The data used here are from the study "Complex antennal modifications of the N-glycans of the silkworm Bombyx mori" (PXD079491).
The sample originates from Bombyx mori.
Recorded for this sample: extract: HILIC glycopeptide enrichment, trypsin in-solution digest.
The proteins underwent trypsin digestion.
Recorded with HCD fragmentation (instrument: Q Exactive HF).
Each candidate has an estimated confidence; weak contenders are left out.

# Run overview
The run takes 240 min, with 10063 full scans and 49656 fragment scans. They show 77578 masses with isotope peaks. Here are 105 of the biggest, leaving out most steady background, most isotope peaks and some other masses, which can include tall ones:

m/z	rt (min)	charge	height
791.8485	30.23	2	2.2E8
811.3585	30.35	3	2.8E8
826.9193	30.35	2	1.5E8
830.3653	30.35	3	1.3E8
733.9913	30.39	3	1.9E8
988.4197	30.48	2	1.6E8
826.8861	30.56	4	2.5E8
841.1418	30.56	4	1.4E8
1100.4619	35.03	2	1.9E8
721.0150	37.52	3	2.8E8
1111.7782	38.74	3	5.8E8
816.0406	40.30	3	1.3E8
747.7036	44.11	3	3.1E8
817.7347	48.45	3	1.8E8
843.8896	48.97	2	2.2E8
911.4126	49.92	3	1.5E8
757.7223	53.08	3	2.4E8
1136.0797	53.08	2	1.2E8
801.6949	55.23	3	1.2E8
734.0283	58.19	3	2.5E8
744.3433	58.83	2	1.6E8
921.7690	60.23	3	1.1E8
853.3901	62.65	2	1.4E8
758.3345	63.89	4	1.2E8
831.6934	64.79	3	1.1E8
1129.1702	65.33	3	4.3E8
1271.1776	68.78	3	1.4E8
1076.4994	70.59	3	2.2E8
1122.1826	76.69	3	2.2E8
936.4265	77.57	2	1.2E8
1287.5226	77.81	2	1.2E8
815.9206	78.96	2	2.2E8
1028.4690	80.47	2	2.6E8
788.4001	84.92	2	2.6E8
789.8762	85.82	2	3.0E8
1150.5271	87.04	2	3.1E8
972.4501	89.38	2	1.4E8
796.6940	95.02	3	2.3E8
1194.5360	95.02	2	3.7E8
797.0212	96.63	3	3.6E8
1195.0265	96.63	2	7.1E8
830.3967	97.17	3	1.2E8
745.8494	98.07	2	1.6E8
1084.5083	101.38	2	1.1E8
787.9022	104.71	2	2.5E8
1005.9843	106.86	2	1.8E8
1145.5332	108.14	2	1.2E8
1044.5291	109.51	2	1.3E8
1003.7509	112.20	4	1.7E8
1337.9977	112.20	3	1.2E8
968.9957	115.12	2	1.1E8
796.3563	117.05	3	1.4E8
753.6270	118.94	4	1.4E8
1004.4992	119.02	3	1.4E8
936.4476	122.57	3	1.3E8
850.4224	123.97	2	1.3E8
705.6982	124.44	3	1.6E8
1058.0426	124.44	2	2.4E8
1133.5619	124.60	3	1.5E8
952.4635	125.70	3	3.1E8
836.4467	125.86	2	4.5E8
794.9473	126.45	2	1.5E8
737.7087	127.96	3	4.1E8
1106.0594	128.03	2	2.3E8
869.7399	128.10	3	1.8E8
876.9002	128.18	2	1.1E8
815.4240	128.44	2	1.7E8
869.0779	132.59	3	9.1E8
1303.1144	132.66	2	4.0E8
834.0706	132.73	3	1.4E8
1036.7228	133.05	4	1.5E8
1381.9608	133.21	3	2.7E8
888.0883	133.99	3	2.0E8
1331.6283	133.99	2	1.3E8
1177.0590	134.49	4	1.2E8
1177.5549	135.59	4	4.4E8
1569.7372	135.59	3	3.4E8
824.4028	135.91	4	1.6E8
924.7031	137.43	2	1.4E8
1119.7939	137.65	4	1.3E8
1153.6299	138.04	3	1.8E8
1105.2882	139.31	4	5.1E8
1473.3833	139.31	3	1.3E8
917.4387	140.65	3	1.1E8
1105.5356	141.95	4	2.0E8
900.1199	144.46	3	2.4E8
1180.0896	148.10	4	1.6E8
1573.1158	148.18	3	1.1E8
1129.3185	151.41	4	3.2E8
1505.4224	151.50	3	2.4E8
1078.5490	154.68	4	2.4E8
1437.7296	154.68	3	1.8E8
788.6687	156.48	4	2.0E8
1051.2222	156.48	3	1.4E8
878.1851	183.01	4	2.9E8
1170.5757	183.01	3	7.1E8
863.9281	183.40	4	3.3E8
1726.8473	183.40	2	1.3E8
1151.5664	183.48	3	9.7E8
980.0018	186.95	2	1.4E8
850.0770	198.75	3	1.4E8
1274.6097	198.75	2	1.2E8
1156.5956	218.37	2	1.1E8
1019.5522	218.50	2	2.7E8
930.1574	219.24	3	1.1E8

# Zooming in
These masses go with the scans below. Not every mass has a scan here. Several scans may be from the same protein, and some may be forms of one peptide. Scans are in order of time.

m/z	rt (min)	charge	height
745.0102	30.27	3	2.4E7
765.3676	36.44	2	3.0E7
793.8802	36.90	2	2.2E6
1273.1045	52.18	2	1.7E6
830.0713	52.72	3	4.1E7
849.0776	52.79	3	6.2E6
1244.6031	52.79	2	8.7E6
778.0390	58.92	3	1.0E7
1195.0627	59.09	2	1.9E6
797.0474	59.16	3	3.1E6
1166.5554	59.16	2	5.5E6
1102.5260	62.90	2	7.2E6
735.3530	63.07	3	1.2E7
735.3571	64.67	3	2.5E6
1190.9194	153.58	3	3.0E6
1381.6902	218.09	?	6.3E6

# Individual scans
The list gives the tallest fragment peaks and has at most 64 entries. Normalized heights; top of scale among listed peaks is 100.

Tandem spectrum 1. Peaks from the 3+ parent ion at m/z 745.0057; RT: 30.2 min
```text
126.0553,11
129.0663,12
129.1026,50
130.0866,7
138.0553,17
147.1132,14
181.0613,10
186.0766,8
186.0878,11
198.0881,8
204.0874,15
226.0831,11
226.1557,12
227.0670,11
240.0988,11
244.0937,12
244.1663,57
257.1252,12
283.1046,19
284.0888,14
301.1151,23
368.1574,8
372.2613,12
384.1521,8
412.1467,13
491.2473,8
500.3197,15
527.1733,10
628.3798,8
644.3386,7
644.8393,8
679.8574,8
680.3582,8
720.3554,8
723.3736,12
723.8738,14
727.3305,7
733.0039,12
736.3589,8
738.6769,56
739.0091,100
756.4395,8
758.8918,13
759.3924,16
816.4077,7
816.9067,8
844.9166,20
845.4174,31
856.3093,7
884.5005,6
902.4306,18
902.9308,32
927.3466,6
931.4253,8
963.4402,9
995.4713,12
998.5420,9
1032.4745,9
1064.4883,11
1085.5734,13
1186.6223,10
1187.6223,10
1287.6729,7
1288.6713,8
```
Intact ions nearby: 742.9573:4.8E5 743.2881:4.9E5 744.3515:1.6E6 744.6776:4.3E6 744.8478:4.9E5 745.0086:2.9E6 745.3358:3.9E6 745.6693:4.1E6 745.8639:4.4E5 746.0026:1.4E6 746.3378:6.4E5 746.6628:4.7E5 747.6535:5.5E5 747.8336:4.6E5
Peptide call: QN(+0.98)GQDGDASATTSNQQQGPSLK 0.95
Source protein: Y-box protein (ybp, A2A246)
Fragment assignments:
129.1026	y1-H2O
130.0866	y1-NH3
147.1132	y1
226.0831	b2-H2O
227.0670	b2-NH3
244.0937	b2
283.1046	b3-H2O
284.0888	b3-NH3
301.1151	b3
412.1467	b4-NH3
527.1733	b5-NH3
644.8393	y12++
680.3582	y13++
723.8738	y14++
739.0091	p-H2O+++
759.3924	y15++
816.9067	y16++
845.4174	y17++
856.3093	b9-H2O
902.9308	y18++
927.3466	b10-H2O
995.4713	y20++
1187.6223	y11
1288.6713	y12

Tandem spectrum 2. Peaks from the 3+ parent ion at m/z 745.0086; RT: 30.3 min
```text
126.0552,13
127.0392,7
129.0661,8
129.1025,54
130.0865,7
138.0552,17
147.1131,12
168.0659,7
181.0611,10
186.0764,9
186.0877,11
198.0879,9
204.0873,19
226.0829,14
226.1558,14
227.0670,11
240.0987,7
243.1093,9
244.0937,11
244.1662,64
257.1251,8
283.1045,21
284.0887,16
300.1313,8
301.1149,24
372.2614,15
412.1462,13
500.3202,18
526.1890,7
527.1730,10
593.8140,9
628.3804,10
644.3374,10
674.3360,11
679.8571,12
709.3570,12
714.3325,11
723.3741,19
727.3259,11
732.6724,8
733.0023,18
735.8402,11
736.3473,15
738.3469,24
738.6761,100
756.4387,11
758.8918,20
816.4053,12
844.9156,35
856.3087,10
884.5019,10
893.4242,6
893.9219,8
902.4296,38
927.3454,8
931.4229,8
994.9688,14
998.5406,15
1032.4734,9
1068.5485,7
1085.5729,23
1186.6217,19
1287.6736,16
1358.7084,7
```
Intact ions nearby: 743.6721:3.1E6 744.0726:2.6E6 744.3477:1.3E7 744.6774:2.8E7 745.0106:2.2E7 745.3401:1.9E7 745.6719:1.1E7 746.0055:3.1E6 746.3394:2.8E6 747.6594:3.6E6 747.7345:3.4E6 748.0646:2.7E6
Same precursor as scan 1 and at about the same time. The peaks in common include that scan's b2, b3 and y1.
Peptide call: QN(+0.98)GQDGDASATTSNQQQGPSLK 0.60; or none of these 0.40
Source protein: Y-box protein (ybp, A2A246), if the peptide is right
Fragment assignments:
129.1025	y1-H2O
130.0865	y1-NH3
147.1131	y1
226.0829	b2-H2O
227.0670	b2-NH3
244.0937	b2
283.1045	b3-H2O
284.0887	b3-NH3
301.1149	b3
412.1462	b4-NH3
526.1890	b5-H2O
527.1730	b5-NH3
856.3087	b9-H2O
893.9219	y18-H2O++
927.3454	b10-H2O
1068.5485	y10-H2O

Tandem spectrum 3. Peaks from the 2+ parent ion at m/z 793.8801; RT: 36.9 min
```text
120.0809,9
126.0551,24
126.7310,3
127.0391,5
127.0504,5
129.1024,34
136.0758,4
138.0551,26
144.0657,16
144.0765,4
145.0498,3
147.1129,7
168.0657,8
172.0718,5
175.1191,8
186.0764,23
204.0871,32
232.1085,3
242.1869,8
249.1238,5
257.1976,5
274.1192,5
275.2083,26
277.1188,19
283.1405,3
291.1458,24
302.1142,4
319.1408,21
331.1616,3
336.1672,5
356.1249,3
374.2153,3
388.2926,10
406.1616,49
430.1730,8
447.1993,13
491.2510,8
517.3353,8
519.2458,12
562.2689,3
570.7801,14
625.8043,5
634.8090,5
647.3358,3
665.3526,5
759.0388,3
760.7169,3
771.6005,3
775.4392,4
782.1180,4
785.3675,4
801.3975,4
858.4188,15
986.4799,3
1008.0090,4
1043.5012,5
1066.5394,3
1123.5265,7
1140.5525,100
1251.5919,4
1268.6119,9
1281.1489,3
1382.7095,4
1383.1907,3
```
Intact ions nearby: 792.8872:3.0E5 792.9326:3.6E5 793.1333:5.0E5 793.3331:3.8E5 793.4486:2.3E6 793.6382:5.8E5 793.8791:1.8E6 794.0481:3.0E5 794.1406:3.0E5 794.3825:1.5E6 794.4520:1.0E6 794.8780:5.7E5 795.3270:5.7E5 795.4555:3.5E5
Peptide call: (+57.02)-NFQPGQGGQNQAQR 0.85; or none of these 0.15
Source protein: Y-box protein (ybp, A2A246)
Fragment assignments:
120.0809	imm. F
144.0765	a1
172.0718	b1
175.1191	y1
283.1405	internal QPG
291.1458	a2
302.1142	b2-NH3
319.1408	b2
374.2153	y3
430.1730	b3-NH3
447.1993	b3
562.2689	y11-NH3++
570.7801	y11++
634.8090	y12++
785.3675	p-NH3++
801.3975	y7
858.4188	y8
986.4799	y9
1043.5012	y10
1123.5265	y11-NH3
1140.5525	y11
1251.5919	y12-NH3
1268.6119	y12

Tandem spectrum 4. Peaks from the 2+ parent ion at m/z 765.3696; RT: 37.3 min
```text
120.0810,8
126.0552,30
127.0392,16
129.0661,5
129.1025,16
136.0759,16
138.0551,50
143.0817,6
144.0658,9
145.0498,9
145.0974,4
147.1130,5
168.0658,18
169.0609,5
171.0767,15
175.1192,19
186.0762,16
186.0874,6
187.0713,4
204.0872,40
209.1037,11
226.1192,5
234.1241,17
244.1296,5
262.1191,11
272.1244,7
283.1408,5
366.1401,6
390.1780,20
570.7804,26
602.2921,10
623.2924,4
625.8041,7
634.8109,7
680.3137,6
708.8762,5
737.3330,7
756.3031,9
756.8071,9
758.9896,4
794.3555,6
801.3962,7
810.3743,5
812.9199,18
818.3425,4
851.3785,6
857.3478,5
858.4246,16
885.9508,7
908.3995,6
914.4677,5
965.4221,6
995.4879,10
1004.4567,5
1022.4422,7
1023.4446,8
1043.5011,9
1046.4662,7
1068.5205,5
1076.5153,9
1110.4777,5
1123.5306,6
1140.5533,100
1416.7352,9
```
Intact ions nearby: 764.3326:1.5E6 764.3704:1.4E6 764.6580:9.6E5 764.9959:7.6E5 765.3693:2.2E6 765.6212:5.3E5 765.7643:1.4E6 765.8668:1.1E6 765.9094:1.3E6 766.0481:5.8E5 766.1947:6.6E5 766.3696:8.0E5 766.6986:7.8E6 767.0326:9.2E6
Relative to scan 3, this peptide measures about 57.02 Da lighter. The peaks in common include scan 3's y1, y7, y8, y10, y11, y11++ and y12++. Shifted by that mass: that scan's b2 to 262.1191, b3 to 390.1780.
Peptide call: NFQPGQGGQNQAQR 0.90
Source protein: Y-box protein (ybp, A2A246)
Fragment assignments:
120.0810	imm. F
175.1192	y1
234.1241	a2
262.1191	b2
283.1408	internal QPG
390.1780	b3
570.7804	y11++
634.8109	y12++
801.3962	y7
858.4246	y8
1043.5011	y10
1123.5306	y11-NH3
1140.5533	y11

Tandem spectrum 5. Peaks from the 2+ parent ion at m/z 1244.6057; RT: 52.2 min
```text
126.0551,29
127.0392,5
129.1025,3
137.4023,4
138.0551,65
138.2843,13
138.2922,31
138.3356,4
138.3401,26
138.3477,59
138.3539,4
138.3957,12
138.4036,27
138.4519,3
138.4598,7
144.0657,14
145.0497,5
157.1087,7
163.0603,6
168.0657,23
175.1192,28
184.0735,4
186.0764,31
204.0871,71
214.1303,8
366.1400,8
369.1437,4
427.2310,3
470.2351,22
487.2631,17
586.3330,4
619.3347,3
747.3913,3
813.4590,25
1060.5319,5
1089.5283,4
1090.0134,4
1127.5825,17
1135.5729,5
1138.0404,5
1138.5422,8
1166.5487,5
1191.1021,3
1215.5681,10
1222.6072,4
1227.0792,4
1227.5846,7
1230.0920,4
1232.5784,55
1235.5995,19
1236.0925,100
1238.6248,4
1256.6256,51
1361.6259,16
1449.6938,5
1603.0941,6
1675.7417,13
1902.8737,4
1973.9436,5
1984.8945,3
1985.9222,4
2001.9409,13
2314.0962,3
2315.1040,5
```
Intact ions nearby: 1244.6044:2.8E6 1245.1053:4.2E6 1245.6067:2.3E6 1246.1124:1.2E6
Peptide call: RGPPPNQGGAQGDEGQEGGIVPSQR 0.99
Source protein: Y-box protein (ybp, A2A246)
Fragment assignments:
157.1087	y1-H2O
175.1192	y1
214.1303	b2
470.2351	y4-NH3
487.2631	y4
586.3330	y5
619.3347	b6
747.3913	b7
813.4590	y8
1060.5319	b11
1127.5825	y11
1138.0404	y23++
1138.5422	y23++ isotope
1166.5487	y24++
1232.5784	b13
1235.5995	p-H2O++
1236.0925	p-NH3++
1238.6248	y12-H2O
1256.6256	y12
1361.6259	b14
1675.7417	b17
1902.8737	b20
1973.9436	a21
2001.9409	b21
2314.0962	b24
2315.1040	b24 isotope

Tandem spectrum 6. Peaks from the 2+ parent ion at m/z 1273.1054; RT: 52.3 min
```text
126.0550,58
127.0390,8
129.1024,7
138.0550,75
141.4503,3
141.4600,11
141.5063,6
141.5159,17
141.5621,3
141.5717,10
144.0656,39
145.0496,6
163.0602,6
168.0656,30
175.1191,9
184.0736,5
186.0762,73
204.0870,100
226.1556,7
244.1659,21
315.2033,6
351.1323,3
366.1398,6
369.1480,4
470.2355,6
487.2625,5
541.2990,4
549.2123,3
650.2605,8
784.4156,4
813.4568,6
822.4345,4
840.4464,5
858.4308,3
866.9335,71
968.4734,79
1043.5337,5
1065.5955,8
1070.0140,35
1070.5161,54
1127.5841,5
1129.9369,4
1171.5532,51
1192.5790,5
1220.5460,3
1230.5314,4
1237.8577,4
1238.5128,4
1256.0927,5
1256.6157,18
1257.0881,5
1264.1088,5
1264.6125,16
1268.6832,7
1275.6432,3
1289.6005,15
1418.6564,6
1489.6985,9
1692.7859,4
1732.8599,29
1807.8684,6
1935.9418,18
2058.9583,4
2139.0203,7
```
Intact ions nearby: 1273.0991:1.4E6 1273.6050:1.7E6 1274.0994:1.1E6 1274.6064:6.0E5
Peptide call: none found

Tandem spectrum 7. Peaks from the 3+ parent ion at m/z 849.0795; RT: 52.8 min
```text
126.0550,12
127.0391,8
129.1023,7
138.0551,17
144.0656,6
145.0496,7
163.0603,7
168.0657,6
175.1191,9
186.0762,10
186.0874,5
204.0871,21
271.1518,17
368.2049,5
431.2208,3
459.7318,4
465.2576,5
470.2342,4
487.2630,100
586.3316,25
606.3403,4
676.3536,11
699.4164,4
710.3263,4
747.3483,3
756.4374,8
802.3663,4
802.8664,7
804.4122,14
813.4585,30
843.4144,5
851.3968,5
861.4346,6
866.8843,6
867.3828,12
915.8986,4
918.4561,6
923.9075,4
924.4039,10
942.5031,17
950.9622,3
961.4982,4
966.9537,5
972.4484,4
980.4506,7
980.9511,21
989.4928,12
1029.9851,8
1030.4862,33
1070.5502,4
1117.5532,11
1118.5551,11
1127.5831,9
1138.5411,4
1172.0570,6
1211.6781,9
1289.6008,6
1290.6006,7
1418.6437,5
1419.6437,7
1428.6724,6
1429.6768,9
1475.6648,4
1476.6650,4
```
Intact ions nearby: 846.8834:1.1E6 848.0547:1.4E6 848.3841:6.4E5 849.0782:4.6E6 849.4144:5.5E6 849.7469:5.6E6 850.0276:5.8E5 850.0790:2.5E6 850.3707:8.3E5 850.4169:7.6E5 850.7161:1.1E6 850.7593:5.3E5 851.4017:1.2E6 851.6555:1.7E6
Relative to scan 5, this peptide measures about 57.02 Da heavier. The peaks in common include scan 5's y1, y4, y5, y8 and y11. Moved by the same mass: that scan's b2 to 271.1518, b6 to 676.3536, b7 to 804.4122, b11 to 1117.5532, b13 to 1289.6008.
Peptide call: (+57.02)-RGPPPNQGGAQGDEGQEGGIVPSQR 0.65; or none of these 0.35
Source protein: Y-box protein (ybp, A2A246), if the peptide is right
Fragment assignments:
175.1191	y1
186.0874	internal QG
271.1518	b2
368.2049	b3
431.2208	b8++
459.7318	b9++
465.2576	b4
470.2342	y4-NH3
487.2630	y4
586.3316	y5
676.3536	b6
699.4164	y6
756.4374	y7
802.3663	b16++
804.4122	b7
813.4585	y8
861.4346	b8
866.8843	b17++
918.4561	b9
923.9075	b19++
942.5031	y9
961.4982	a10
980.4506	b20++
989.4928	b10
1029.9851	b21++
1117.5532	b11
1118.5551	b11 isotope
1127.5831	y11
1289.6008	b13
1290.6006	b13 isotope
1418.6437	b14
1419.6437	b14 isotope
1428.6724	y14
1429.6768	y14 isotope
1475.6648	b15
1476.6650	b15 isotope

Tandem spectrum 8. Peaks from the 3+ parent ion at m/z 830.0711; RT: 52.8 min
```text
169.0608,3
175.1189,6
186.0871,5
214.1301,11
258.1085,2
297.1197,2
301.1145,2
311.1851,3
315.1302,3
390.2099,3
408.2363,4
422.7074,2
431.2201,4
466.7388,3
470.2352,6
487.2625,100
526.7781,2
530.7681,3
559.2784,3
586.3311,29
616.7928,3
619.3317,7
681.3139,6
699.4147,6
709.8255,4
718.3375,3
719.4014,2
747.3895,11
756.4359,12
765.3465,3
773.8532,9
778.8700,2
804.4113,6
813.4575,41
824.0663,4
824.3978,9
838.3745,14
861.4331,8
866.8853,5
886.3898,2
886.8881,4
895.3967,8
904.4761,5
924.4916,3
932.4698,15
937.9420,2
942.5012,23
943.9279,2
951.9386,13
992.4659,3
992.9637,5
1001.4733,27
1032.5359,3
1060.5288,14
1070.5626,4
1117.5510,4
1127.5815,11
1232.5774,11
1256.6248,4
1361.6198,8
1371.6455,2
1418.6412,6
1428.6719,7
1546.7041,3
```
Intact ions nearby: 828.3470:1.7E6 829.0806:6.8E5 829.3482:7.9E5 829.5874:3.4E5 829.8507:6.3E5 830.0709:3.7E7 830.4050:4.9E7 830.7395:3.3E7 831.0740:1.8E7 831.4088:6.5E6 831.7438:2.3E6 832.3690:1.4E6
The same neutral mass as scan 5, at another charge. Shared peaks include that scan's b13, b14, y1, y4, y5, y8, y11 and y12.
Peptide call: RGPPPNQGGAQGDEGQEGGIVPSQR 0.99
Source protein: Y-box protein (ybp, A2A246)
Fragment assignments:
175.1189	y1
186.0871	internal QG
214.1301	b2
258.1085	internal QE
297.1197	internal EGQ-H2O
301.1145	internal QGD
311.1851	b3
315.1302	internal EGQ
390.2099	y3
408.2363	b4
422.7074	b9-NH3++
431.2201	b9++
466.7388	b10++
470.2352	y4-NH3
487.2625	y4
526.7781	y10-H2O++
530.7681	b11++
559.2784	b12++
586.3311	y5
616.7928	b13++
619.3317	b6
681.3139	b14++
699.4147	y6
709.8255	b15++
747.3895	b7
756.4359	y7
765.3465	b16-NH3++
773.8532	b16++
778.8700	y15++
804.4113	b8
813.4575	y8
824.0663	p-H2O+++
824.3978	p-NH3+++
838.3745	b17++
861.4331	b9
866.8853	b18++
886.3898	b19-H2O++
886.8881	b19-NH3++
895.3967	b19++
904.4761	a10
924.4916	y9-H2O
932.4698	b10
942.5012	y9
951.9386	b20++
992.4659	y20++
992.9637	b21-NH3++
1001.4733	b21++
1032.5359	a11
1060.5288	b11
1070.5626	y10
1117.5510	b12
1127.5815	y11
1232.5774	b13
1256.6248	y12
1361.6198	b14
1371.6455	y13
1418.6412	b15
1428.6719	y14
1546.7041	b16

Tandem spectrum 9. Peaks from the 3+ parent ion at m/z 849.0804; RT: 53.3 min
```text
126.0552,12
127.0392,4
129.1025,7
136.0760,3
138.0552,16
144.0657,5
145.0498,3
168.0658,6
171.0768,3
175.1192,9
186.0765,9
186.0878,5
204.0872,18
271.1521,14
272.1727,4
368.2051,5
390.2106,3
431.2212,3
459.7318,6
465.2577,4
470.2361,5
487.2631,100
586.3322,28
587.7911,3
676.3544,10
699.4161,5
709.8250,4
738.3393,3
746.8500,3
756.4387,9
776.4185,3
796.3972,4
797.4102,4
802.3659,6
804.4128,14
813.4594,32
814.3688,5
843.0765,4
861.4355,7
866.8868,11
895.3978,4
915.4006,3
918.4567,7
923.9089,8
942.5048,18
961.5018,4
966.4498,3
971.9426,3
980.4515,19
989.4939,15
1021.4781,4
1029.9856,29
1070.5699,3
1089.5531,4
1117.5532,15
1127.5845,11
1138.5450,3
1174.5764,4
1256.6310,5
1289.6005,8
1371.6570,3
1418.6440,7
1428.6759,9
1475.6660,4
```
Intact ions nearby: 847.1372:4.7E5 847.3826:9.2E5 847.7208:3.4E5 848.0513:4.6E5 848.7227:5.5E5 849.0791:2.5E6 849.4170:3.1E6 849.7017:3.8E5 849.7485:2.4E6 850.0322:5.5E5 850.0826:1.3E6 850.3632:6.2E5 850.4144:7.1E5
Against scan 5, the neutral mass is about 57.02 Da heavier. Shared peaks include that scan's y1, y4, y5, y8, y11 and y12. Shifted by that mass: that scan's b2 to 271.1521, b6 to 676.3544, b7 to 804.4128, b11 to 1117.5532, b13 to 1289.6005.
Peptide call: (+57.02)-RGPPPNQGGAQGDEGQEGGIVPSQR 0.60; or none of these 0.40
Source protein: Y-box protein (ybp, A2A246), if the peptide is right
Fragment assignments:
175.1192	y1
186.0878	internal QG
271.1521	b2
368.2051	b3
390.2106	y3
431.2212	b8++
459.7318	b9++
465.2577	b4
470.2361	y4-NH3
487.2631	y4
586.3322	y5
587.7911	b12++
676.3544	b6
699.4161	y6
709.8250	b14++
738.3393	b15++
756.4387	y7
776.4185	a7
802.3659	b16++
804.4128	b7
813.4594	y8
843.0765	p-H2O+++
861.4355	b8
866.8868	b17++
895.3978	b18++
915.4006	b19-NH3++
918.4567	b9
923.9089	b19++
942.5048	y9
961.5018	a10
971.9426	b20-NH3++
980.4515	b20++
989.4939	b10
1021.4781	b21-NH3++
1029.9856	b21++
1070.5699	y10
1089.5531	a11
1117.5532	b11
1127.5845	y11
1174.5764	b12
1256.6310	y12
1289.6005	b13
1371.6570	y13
1418.6440	b14
1428.6759	y14
1475.6660	b15

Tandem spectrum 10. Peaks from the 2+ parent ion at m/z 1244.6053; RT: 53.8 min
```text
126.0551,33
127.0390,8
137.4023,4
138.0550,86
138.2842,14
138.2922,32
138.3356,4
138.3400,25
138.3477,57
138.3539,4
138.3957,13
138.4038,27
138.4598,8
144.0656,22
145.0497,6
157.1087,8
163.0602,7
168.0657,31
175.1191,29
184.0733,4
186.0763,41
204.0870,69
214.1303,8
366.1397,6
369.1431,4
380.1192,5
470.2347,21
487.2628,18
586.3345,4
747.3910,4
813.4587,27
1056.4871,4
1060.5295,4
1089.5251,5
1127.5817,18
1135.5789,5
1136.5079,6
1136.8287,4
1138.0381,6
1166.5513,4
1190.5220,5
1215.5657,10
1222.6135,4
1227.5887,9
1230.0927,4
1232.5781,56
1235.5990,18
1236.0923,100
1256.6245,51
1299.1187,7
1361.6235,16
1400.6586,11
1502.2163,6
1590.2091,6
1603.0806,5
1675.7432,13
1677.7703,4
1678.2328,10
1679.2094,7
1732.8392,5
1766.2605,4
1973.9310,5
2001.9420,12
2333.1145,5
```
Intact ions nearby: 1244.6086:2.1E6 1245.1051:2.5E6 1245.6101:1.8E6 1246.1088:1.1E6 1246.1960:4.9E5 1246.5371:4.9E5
Same precursor as scan 5, but 2 min later. Shared peaks include that scan's y1, y4, y5, y8, y11, y12, y23++ and y24++.
Peptide call: RGPPPNQGGAQGDEGQEGGIVPSQR 0.90
Source protein: Y-box protein (ybp, A2A246)
Fragment assignments:
157.1087	y1-H2O
175.1191	y1
214.1303	b2
470.2347	y4-NH3
487.2628	y4
586.3345	y5
747.3910	b7
813.4587	y8
1060.5295	b11
1127.5817	y11
1138.0381	y23++
1166.5513	y24++
1232.5781	b13
1235.5990	p-H2O++
1236.0923	p-NH3++
1256.6245	y12
1361.6235	b14
1675.7432	b17
2001.9420	b21

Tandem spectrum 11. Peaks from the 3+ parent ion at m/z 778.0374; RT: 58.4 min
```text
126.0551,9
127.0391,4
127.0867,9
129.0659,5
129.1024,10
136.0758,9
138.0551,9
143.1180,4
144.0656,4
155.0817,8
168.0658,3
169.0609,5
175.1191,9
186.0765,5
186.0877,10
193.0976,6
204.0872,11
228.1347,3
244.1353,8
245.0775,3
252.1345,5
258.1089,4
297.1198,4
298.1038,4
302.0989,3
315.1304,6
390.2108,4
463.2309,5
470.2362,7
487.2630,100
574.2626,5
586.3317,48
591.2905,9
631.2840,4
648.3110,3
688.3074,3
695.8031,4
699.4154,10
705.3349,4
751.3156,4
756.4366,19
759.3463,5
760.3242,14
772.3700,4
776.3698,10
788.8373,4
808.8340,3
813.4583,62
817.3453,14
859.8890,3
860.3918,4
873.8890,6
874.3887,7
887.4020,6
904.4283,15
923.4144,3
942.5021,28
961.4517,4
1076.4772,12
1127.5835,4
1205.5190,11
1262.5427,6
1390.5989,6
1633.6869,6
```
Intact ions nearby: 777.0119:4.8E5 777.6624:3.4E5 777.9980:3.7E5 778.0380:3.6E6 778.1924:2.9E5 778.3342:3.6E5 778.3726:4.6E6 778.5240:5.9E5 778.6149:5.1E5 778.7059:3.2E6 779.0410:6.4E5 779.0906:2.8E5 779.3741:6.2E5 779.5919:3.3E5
Relative to scan 8, this peptide measures about 156.10 Da lighter. Shared peaks include scan 8's y3, y4, y5, y6, y7, y8, y9 and y11. Shifted by that mass: scan 8's b3 to 155.0817 (b2 here), b4 to 252.1345 (b3 here), b6 to 463.2309 (b5 here), b7 to 591.2905 (b6 here), b8 to 648.3110 (b7 here).
Peptide call: GPPPNQGGAQGDEGQEGGIVPSQR 0.99
Source protein: Y-box protein (ybp, A2A246)
Fragment assignments:
127.0867	a2
129.0659	internal GA
155.0817	b2
175.1191	y1
186.0877	internal QG
228.1347	internal GGI
244.1353	y4++
245.0775	internal DE
252.1345	b3
258.1089	internal QE
297.1198	internal EGQ-H2O
302.0989	internal GDE
315.1304	internal EGQ
390.2108	y3
463.2309	b5
470.2362	y4-NH3
487.2630	y4
574.2626	b6-NH3
586.3317	y5
591.2905	b6
631.2840	b7-NH3
648.3110	b7
688.3074	b8-NH3
699.4154	y6
705.3349	b8
756.4366	y7
759.3463	b9-NH3
776.3698	b9
813.4583	y8
887.4020	b10-NH3
904.4283	b10
942.5021	y9
961.4517	b11
1076.4772	b12
1127.5835	y11
1205.5190	b13
1262.5427	b14
1390.5989	b15
1633.6869	b18

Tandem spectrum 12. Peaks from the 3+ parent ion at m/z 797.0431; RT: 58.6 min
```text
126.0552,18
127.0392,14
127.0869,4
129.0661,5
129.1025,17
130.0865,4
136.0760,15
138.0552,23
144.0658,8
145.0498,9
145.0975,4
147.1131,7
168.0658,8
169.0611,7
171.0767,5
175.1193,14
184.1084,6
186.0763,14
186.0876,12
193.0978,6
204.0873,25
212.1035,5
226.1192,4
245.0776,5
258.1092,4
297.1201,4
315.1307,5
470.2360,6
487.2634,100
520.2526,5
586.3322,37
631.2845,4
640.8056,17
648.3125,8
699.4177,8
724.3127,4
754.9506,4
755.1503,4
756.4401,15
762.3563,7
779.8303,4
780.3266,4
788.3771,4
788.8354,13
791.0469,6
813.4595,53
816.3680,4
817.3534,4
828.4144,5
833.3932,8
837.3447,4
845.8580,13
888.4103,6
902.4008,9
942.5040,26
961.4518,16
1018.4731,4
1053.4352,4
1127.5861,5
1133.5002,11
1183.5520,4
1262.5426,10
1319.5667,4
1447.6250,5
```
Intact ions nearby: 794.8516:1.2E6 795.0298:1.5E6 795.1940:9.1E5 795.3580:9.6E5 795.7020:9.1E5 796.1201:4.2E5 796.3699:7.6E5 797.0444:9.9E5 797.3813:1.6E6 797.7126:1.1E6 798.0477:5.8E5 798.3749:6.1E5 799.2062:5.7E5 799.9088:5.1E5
Peptide call: (+57.02)-GPPPNQGGAQGDEGQEGGIVPSQR 0.50; or none of these 0.50
Source protein: Y-box protein (ybp, A2A246), if the peptide is right
Fragment assignments:
129.0661	internal GA
175.1193	y1
184.1084	a2
186.0876	internal QG
212.1035	b2
245.0776	internal DE
258.1092	internal QE
297.1201	internal EGQ-H2O
315.1307	internal EGQ
470.2360	y4-NH3
487.2634	y4
520.2526	b5
586.3322	y5
631.2845	b6-NH3
648.3125	b6
699.4177	y6
756.4401	y7
762.3563	b8
791.0469	p-H2O+++
813.4595	y8
816.3680	b9-NH3
833.3932	b9
942.5040	y9
961.4518	b10
1018.4731	b11
1127.5861	y11
1133.5002	b12
1262.5426	b13
1319.5667	b14
1447.6250	b15

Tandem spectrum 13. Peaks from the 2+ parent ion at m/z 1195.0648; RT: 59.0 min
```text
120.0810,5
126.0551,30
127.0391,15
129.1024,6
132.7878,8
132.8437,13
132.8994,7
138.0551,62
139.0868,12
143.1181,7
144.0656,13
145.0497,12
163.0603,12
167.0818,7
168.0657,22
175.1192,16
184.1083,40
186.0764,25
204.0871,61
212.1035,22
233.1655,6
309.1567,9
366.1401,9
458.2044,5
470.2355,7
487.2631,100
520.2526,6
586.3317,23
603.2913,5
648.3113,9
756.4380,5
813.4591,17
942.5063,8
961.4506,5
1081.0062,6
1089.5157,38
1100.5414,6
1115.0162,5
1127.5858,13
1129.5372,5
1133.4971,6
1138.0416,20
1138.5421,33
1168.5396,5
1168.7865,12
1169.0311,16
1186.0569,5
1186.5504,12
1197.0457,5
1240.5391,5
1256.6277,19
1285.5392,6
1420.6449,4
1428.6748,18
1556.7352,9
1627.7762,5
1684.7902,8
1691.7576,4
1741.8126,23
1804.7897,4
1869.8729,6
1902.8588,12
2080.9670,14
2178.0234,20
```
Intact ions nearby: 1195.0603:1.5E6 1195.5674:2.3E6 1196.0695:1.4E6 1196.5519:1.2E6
Compared with scan 11, the neutral mass is about 57.02 Da heavier. Shared peaks include scan 11's y1, y4, y5, y7, y8, y9 and y11. Moved by the same mass: that scan's b2 to 212.1035, b3 to 309.1567, b5 to 520.2526, b6 to 648.3113, b10 to 961.4506.
Peptide call: (+57.02)-GPPPNQGGAQGDEGQEGGIVPSQR 0.85; or none of these 0.15
Source protein: Y-box protein (ybp, A2A246)
Fragment assignments:
175.1192	y1
184.1083	a2
212.1035	b2
309.1567	b3
470.2355	y4-NH3
487.2631	y4
520.2526	b5
586.3317	y5
648.3113	b6
756.4380	y7
813.4591	y8
942.5063	y9
961.4506	b10
1081.0062	y22-NH3++
1089.5157	y22++
1127.5858	y11
1129.5372	y23-NH3++
1133.4971	b12
1138.0416	y23++
1138.5421	y23++ isotope
1186.0569	p-H2O++
1186.5504	p-NH3++
1256.6277	y12
1428.6748	y14
1556.7352	y15
1627.7762	y16
1684.7902	y17
1741.8126	y18
1869.8729	y19
1902.8588	b20
2080.9670	y21
2178.0234	y22

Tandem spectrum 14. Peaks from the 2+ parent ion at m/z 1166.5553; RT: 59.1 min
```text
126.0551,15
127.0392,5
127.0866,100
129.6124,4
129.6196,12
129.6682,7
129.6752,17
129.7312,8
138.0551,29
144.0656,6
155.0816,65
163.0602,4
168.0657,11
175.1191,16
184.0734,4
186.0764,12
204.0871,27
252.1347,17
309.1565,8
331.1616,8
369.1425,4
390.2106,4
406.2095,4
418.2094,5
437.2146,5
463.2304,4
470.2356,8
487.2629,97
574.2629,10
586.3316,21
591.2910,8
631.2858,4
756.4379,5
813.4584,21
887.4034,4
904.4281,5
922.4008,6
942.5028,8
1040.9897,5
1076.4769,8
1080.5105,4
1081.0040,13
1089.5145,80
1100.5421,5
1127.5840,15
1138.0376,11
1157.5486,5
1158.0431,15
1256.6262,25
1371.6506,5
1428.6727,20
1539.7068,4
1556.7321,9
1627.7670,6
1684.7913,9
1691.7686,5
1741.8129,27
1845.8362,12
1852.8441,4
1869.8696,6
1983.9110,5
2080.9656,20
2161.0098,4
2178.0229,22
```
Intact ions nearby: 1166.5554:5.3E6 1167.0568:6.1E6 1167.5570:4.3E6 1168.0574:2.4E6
Same neutral mass as scan 11, in a different charge state. Shared peaks include scan 11's y1, y3, y4, y5, y7, y8, y9 and y11.
Peptide call: GPPPNQGGAQGDEGQEGGIVPSQR 0.99
Source protein: Y-box protein (ybp, A2A246)
Fragment assignments:
127.0866	a2
155.0816	b2
175.1191	y1
252.1347	b3
309.1565	internal PPN
390.2106	y3
406.2095	internal PPPN
437.2146	internal PPNQ
463.2304	b5
470.2356	y4-NH3
487.2629	y4
574.2629	b6-NH3
586.3316	y5
591.2910	b6
631.2858	b7-NH3
756.4379	y7
813.4584	y8
887.4034	b10-NH3
904.4281	b10
942.5028	y9
1040.9897	y21++
1076.4769	b12
1080.5105	y22-H2O++
1081.0040	y22-NH3++
1089.5145	y22++
1127.5840	y11
1138.0376	y23++
1157.5486	p-H2O++
1158.0431	p-NH3++
1256.6262	y12
1371.6506	y13
1428.6727	y14
1539.7068	y15-NH3
1556.7321	y15
1627.7670	y16
1684.7913	y17
1741.8129	y18
1845.8362	b20
1852.8441	y19-NH3
1869.8696	y19
1983.9110	y20
2080.9656	y21
2161.0098	y22-NH3
2178.0229	y22

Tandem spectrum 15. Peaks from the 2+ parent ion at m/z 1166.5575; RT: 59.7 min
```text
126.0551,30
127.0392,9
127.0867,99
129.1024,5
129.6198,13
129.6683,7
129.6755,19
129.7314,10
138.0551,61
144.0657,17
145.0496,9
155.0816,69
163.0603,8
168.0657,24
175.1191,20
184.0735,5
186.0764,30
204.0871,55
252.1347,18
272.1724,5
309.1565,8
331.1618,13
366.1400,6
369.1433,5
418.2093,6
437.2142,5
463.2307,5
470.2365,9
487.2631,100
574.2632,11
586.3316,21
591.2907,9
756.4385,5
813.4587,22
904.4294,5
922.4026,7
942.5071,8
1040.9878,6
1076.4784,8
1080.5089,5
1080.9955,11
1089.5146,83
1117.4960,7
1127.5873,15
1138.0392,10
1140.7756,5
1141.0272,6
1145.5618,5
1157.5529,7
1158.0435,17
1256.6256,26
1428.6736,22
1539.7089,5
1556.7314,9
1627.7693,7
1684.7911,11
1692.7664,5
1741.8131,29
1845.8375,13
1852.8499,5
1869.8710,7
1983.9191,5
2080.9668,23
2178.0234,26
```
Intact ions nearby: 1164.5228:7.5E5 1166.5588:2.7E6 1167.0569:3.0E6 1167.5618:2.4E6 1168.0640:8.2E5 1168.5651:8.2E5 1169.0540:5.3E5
The same precursor as scan 14. Recurring here: scan 14's y18, y19, y20, y21, y21++, y22, y22++ and y23++.
Peptide call: GPPPNQGGAQGDEGQEGGIVPSQR 0.99
Source protein: Y-box protein (ybp, A2A246)
Fragment assignments:
127.0867	a2
155.0816	b2
175.1191	y1
252.1347	b3
309.1565	internal PPN
437.2142	internal PPNQ
463.2307	b5
470.2365	y4-NH3
487.2631	y4
574.2632	b6-NH3
586.3316	y5
591.2907	b6
756.4385	y7
813.4587	y8
904.4294	b10
942.5071	y9
1040.9878	y21++
1076.4784	b12
1080.5089	y22-H2O++
1080.9955	y22-NH3++
1089.5146	y22++
1127.5873	y11
1138.0392	y23++
1157.5529	p-H2O++
1158.0435	p-NH3++
1256.6256	y12
1428.6736	y14
1539.7089	y15-NH3
1556.7314	y15
1627.7693	y16
1684.7911	y17
1741.8131	y18
1845.8375	b20
1852.8499	y19-NH3
1869.8710	y19
1983.9191	y20
2080.9668	y21
2178.0234	y22

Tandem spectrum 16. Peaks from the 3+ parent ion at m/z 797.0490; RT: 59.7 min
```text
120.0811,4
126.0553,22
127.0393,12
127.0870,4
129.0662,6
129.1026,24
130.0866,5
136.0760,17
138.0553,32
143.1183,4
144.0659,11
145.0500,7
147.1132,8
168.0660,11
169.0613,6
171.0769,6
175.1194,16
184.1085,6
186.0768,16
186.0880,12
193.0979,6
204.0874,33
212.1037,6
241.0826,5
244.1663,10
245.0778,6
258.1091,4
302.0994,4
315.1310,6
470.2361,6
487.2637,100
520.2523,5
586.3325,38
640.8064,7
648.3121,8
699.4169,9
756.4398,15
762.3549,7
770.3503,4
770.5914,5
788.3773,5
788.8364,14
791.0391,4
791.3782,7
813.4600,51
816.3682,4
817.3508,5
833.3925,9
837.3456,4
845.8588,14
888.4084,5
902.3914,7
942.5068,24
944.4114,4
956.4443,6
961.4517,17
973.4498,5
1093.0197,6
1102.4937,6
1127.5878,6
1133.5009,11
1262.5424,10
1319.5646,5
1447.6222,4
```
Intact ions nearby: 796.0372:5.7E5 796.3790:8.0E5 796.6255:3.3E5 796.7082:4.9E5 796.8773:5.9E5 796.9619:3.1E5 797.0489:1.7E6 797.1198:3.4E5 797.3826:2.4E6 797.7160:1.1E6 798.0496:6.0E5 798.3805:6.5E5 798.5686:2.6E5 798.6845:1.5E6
The same neutral mass as scan 13, at another charge. The peaks in common include that scan's b12, y1, y4, y5, y7, y8, y9 and y11.
Peptide call: (+57.02)-GPPPNQGGAQGDEGQEGGIVPSQR 0.60; or none of these 0.40
Source protein: Y-box protein (ybp, A2A246), if the peptide is right
Fragment assignments:
129.0662	internal GA
175.1194	y1
184.1085	a2
186.0880	internal QG
212.1037	b2
245.0778	internal DE
258.1091	internal QE
302.0994	internal GDE
315.1310	internal EGQ
470.2361	y4-NH3
487.2637	y4
520.2523	b5
586.3325	y5
648.3121	b6
699.4169	y6
756.4398	y7
762.3549	b8
770.3503	y15-NH3++
791.0391	p-H2O+++
791.3782	p-H2O+++ isotope
813.4600	y8
816.3682	b9-NH3
833.3925	b9
942.5068	y9
961.4517	b10
1127.5878	y11
1133.5009	b12
1262.5424	b13
1319.5646	b14
1447.6222	b15

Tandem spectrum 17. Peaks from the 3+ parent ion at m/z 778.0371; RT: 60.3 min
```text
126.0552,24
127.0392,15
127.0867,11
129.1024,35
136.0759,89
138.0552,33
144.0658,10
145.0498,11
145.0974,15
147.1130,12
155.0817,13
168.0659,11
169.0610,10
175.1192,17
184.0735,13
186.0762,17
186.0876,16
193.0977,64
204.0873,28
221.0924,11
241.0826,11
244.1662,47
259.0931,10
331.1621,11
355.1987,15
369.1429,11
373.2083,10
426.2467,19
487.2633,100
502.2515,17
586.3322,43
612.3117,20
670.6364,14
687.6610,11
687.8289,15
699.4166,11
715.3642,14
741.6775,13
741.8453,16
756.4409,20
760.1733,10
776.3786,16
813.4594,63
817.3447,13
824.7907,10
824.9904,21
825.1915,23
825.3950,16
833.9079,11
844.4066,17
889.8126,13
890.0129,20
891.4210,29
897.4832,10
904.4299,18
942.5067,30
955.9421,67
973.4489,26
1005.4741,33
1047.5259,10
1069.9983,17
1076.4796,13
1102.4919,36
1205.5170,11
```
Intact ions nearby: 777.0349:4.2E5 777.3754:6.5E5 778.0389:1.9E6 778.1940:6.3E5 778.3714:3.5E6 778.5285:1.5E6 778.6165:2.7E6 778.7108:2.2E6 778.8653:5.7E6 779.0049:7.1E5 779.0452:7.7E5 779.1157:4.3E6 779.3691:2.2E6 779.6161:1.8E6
The same precursor as scan 11, but 2 min later. Recurring here: scan 11's b13, y1, y4, y5, y6, y7, y8 and y9.
Peptide call: GPPPNQGGAQGDEGQEGGIVPSQR 0.99
Source protein: Y-box protein (ybp, A2A246)
Fragment assignments:
127.0867	a2
155.0817	b2
175.1192	y1
186.0876	internal GGA
487.2633	y4
586.3322	y5
699.4166	y6
756.4409	y7
813.4594	y8
904.4299	b10
942.5067	y9
1076.4796	b12
1205.5170	b13
Probable co-eluting peptide: KVQNQAVEKPAENDDDEVEEENVEEPK/4 at m/z 778.62, with y1 147.1130, y2 244.1662, y3 373.2083, y4 502.2515, y6 715.3642, y7 844.4066, b8 897.4832, y8 973.4489, y9 1102.4919

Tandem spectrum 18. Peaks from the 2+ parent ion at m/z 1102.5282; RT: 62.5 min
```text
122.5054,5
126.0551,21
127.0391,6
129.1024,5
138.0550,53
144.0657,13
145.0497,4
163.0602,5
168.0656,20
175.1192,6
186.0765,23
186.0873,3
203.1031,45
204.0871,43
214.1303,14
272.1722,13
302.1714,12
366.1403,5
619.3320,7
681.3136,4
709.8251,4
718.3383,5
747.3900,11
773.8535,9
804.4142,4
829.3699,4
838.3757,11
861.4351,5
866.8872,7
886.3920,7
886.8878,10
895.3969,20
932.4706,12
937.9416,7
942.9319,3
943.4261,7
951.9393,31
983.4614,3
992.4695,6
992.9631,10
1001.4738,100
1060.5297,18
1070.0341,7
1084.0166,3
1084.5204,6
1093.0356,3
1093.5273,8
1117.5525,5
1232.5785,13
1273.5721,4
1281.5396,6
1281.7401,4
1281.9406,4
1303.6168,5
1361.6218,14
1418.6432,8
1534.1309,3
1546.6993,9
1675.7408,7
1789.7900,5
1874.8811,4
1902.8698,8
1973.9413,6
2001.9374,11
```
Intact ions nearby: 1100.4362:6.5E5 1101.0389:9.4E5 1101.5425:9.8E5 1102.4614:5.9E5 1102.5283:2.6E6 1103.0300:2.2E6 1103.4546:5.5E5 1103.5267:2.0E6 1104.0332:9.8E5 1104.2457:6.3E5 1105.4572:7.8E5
Relative to scan 8, this peptide measures about 284.15 Da lighter. Recurring here: scan 8's b15++, b16, b16++, b17++, b18++, b19++, b20++ and b21++.
Peptide call: RGPPPNQGGAQGDEGQEGGIVPS 0.99
Source protein: Y-box protein (ybp, A2A246)
Fragment assignments:
186.0873	internal QG
203.1031	y2
214.1303	b2
302.1714	y3
619.3320	b6
681.3136	b14++
709.8251	b15++
747.3900	b7
773.8535	b16++
804.4142	b8
829.3699	b17-H2O++
838.3757	b17++
861.4351	b9
866.8872	b18++
886.3920	b19-H2O++
886.8878	b19-NH3++
895.3969	b19++
932.4706	b10
942.9319	b20-H2O++
943.4261	b20-NH3++
951.9393	b20++
992.4695	b21-H2O++
992.9631	b21-NH3++
1001.4738	b21++
1060.5297	b11
1117.5525	b12
1232.5785	b13
1361.6218	b14
1418.6432	b15
1546.6993	b16
1675.7408	b17
1789.7900	b19
1874.8811	a20
1902.8698	b20
1973.9413	a21
2001.9374	b21

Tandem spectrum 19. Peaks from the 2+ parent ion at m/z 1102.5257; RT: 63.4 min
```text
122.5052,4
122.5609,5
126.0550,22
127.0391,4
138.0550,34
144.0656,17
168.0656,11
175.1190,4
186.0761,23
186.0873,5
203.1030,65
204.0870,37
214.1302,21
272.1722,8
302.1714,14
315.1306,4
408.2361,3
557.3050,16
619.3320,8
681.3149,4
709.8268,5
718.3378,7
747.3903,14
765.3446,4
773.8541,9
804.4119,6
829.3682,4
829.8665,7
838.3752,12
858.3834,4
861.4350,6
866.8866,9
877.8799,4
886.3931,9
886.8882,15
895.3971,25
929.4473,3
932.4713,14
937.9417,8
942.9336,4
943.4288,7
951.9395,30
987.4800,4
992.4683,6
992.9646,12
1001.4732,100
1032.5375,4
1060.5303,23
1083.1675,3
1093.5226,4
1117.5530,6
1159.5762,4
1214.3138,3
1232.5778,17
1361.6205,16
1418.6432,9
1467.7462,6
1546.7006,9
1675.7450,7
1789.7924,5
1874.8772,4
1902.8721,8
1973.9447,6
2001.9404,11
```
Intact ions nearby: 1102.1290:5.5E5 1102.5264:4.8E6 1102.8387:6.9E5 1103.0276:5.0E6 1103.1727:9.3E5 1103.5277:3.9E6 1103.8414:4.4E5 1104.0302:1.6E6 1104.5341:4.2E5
Same precursor as scan 18. Shared peaks include scan 18's b19, b19++, b20, b20++, b21, b21++, y2 and y3.
Peptide call: RGPPPNQGGAQGDEGQEGGIVPS 0.99
Source protein: Y-box protein (ybp, A2A246)
Fragment assignments:
186.0873	internal QG
203.1030	y2
214.1302	b2
302.1714	y3
315.1306	internal EGQ
408.2361	b4
619.3320	b6
681.3149	b14++
709.8268	b15++
747.3903	b7
765.3446	b16-NH3++
773.8541	b16++
804.4119	b8
829.3682	b17-H2O++
829.8665	b17-NH3++
838.3752	b17++
861.4350	b9
866.8866	b18++
886.3931	b19-H2O++
886.8882	b19-NH3++
895.3971	b19++
932.4713	b10
942.9336	b20-H2O++
943.4288	b20-NH3++
951.9395	b20++
992.4683	b21-H2O++
992.9646	b21-NH3++
1001.4732	b21++
1032.5375	a11
1060.5303	b11
1093.5226	p-H2O++
1117.5530	b12
1232.5778	b13
1361.6205	b14
1418.6432	b15
1546.7006	b16
1675.7450	b17
1789.7924	b19
1874.8772	a20
1902.8721	b20
1973.9447	a21
2001.9404	b21

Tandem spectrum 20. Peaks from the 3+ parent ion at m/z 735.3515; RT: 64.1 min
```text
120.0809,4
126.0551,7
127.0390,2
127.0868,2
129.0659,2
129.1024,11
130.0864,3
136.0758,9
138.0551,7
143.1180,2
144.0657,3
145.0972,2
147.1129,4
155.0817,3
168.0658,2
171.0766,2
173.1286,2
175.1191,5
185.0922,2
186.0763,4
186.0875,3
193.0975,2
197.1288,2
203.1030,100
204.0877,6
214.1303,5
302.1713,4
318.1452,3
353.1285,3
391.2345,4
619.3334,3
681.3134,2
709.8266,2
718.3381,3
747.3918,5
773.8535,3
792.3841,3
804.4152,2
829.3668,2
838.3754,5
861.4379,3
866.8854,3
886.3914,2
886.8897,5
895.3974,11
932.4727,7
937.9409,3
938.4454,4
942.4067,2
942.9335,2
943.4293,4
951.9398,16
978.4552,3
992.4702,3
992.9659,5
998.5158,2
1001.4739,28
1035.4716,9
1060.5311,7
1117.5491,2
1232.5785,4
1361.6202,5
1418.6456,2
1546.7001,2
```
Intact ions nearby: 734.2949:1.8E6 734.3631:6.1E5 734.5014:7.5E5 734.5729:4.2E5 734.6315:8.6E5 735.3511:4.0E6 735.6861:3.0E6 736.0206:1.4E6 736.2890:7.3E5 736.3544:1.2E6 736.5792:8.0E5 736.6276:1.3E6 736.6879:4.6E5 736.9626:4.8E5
The same neutral mass as scan 19, at another charge. Recurring here: that scan's b16++, b17++, b18++, b19++, b20++, b21++, y2 and y3.
Peptide call: RGPPPNQGGAQGDEGQEGGIVPS 0.99
Source protein: Y-box protein (ybp, A2A246)
Fragment assignments:
127.0868	internal GP-CO
129.0659	internal GA
155.0817	internal GP
185.0922	y2-H2O
186.0875	internal QG
197.1288	internal VP
203.1030	y2
214.1303	b2
302.1713	y3
619.3334	b6
681.3134	b14++
709.8266	b15++
747.3918	b7
773.8535	b16++
804.4152	b8
829.3668	b17-H2O++
838.3754	b17++
861.4379	b9
866.8854	b18++
886.3914	b19-H2O++
886.8897	b19-NH3++
895.3974	b19++
932.4727	b10
942.9335	b20-H2O++
943.4293	b20-NH3++
951.9398	b20++
992.4702	b21-H2O++
992.9659	b21-NH3++
1001.4739	b21++
1060.5311	b11
1117.5491	b12
1232.5785	b13
1361.6202	b14
1418.6456	b15
1546.7001	b16

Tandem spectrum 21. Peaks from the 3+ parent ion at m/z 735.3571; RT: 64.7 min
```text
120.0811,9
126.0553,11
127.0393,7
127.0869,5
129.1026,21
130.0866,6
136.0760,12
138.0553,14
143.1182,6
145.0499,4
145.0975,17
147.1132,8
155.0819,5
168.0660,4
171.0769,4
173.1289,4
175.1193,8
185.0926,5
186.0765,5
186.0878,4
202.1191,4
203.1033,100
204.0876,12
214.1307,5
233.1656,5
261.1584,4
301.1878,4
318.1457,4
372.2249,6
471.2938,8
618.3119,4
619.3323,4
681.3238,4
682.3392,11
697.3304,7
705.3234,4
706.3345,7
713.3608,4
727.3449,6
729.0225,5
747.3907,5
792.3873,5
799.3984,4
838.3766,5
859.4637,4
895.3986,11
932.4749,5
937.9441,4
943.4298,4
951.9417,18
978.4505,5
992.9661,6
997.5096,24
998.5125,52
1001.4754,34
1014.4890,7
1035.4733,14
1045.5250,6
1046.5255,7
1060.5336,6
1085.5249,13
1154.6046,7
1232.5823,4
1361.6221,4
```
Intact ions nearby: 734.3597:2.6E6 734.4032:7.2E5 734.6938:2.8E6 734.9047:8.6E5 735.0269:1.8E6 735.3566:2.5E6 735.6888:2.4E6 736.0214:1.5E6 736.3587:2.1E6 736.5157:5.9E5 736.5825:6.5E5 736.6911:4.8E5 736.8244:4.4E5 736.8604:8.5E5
The same neutral mass as scan 18, at another charge, but 2 min later. The peaks in common include that scan's b11, b13, b14, b17++, b19++, b20++, b21++ and y2.
Peptide call: RGPPPNQGGAQGDEGQEGGIVPS 0.99
Source protein: Y-box protein (ybp, A2A246)
Fragment assignments:
185.0926	y2-H2O
186.0878	internal GGA
203.1033	y2
214.1307	b2
619.3323	b6
747.3907	b7
838.3766	b17++
895.3986	b19++
932.4749	b10
943.4298	b20-NH3++
951.9417	b20++
992.9661	b21-NH3++
1001.4754	b21++
1060.5336	b11
1232.5823	b13
1361.6221	b14

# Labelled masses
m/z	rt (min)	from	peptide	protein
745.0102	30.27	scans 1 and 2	QN(+0.98)GQDGDASATTSNQQQGPSLK	ybp
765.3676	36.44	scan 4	NFQPGQGGQNQAQR	ybp
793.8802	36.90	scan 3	(+57.02)-NFQPGQGGQNQAQR	ybp
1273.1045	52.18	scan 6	unknown	-
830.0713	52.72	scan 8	RGPPPNQGGAQGDEGQEGGIVPSQR	ybp
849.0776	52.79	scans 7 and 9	(+57.02)-RGPPPNQGGAQGDEGQEGGIVPSQR (uncertain)	ybp, if the peptide is right
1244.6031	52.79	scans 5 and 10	RGPPPNQGGAQGDEGQEGGIVPSQR	ybp
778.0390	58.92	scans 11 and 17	GPPPNQGGAQGDEGQEGGIVPSQR	ybp
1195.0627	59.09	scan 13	(+57.02)-GPPPNQGGAQGDEGQEGGIVPSQR	ybp
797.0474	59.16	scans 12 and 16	(+57.02)-GPPPNQGGAQGDEGQEGGIVPSQR (uncertain)	ybp, if the peptide is right
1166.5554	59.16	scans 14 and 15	GPPPNQGGAQGDEGQEGGIVPSQR	ybp
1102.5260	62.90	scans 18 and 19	RGPPPNQGGAQGDEGQEGGIVPS	ybp
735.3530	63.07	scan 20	RGPPPNQGGAQGDEGQEGGIVPS	ybp
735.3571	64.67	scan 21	RGPPPNQGGAQGDEGQEGGIVPS	ybp
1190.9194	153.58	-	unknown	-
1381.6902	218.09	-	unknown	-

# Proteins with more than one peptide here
- Scans 1, 3, 4, 5, 8, 10, 11, 13, 14, 15, 17, 18, 19, 20 and 21: 5 peptides of Y-box protein (ybp, A2A246). These scans cover residues 151-175 and 206-241 of its 272 residues. Scans 2, 7, 9, 12 and 16 may belong here too.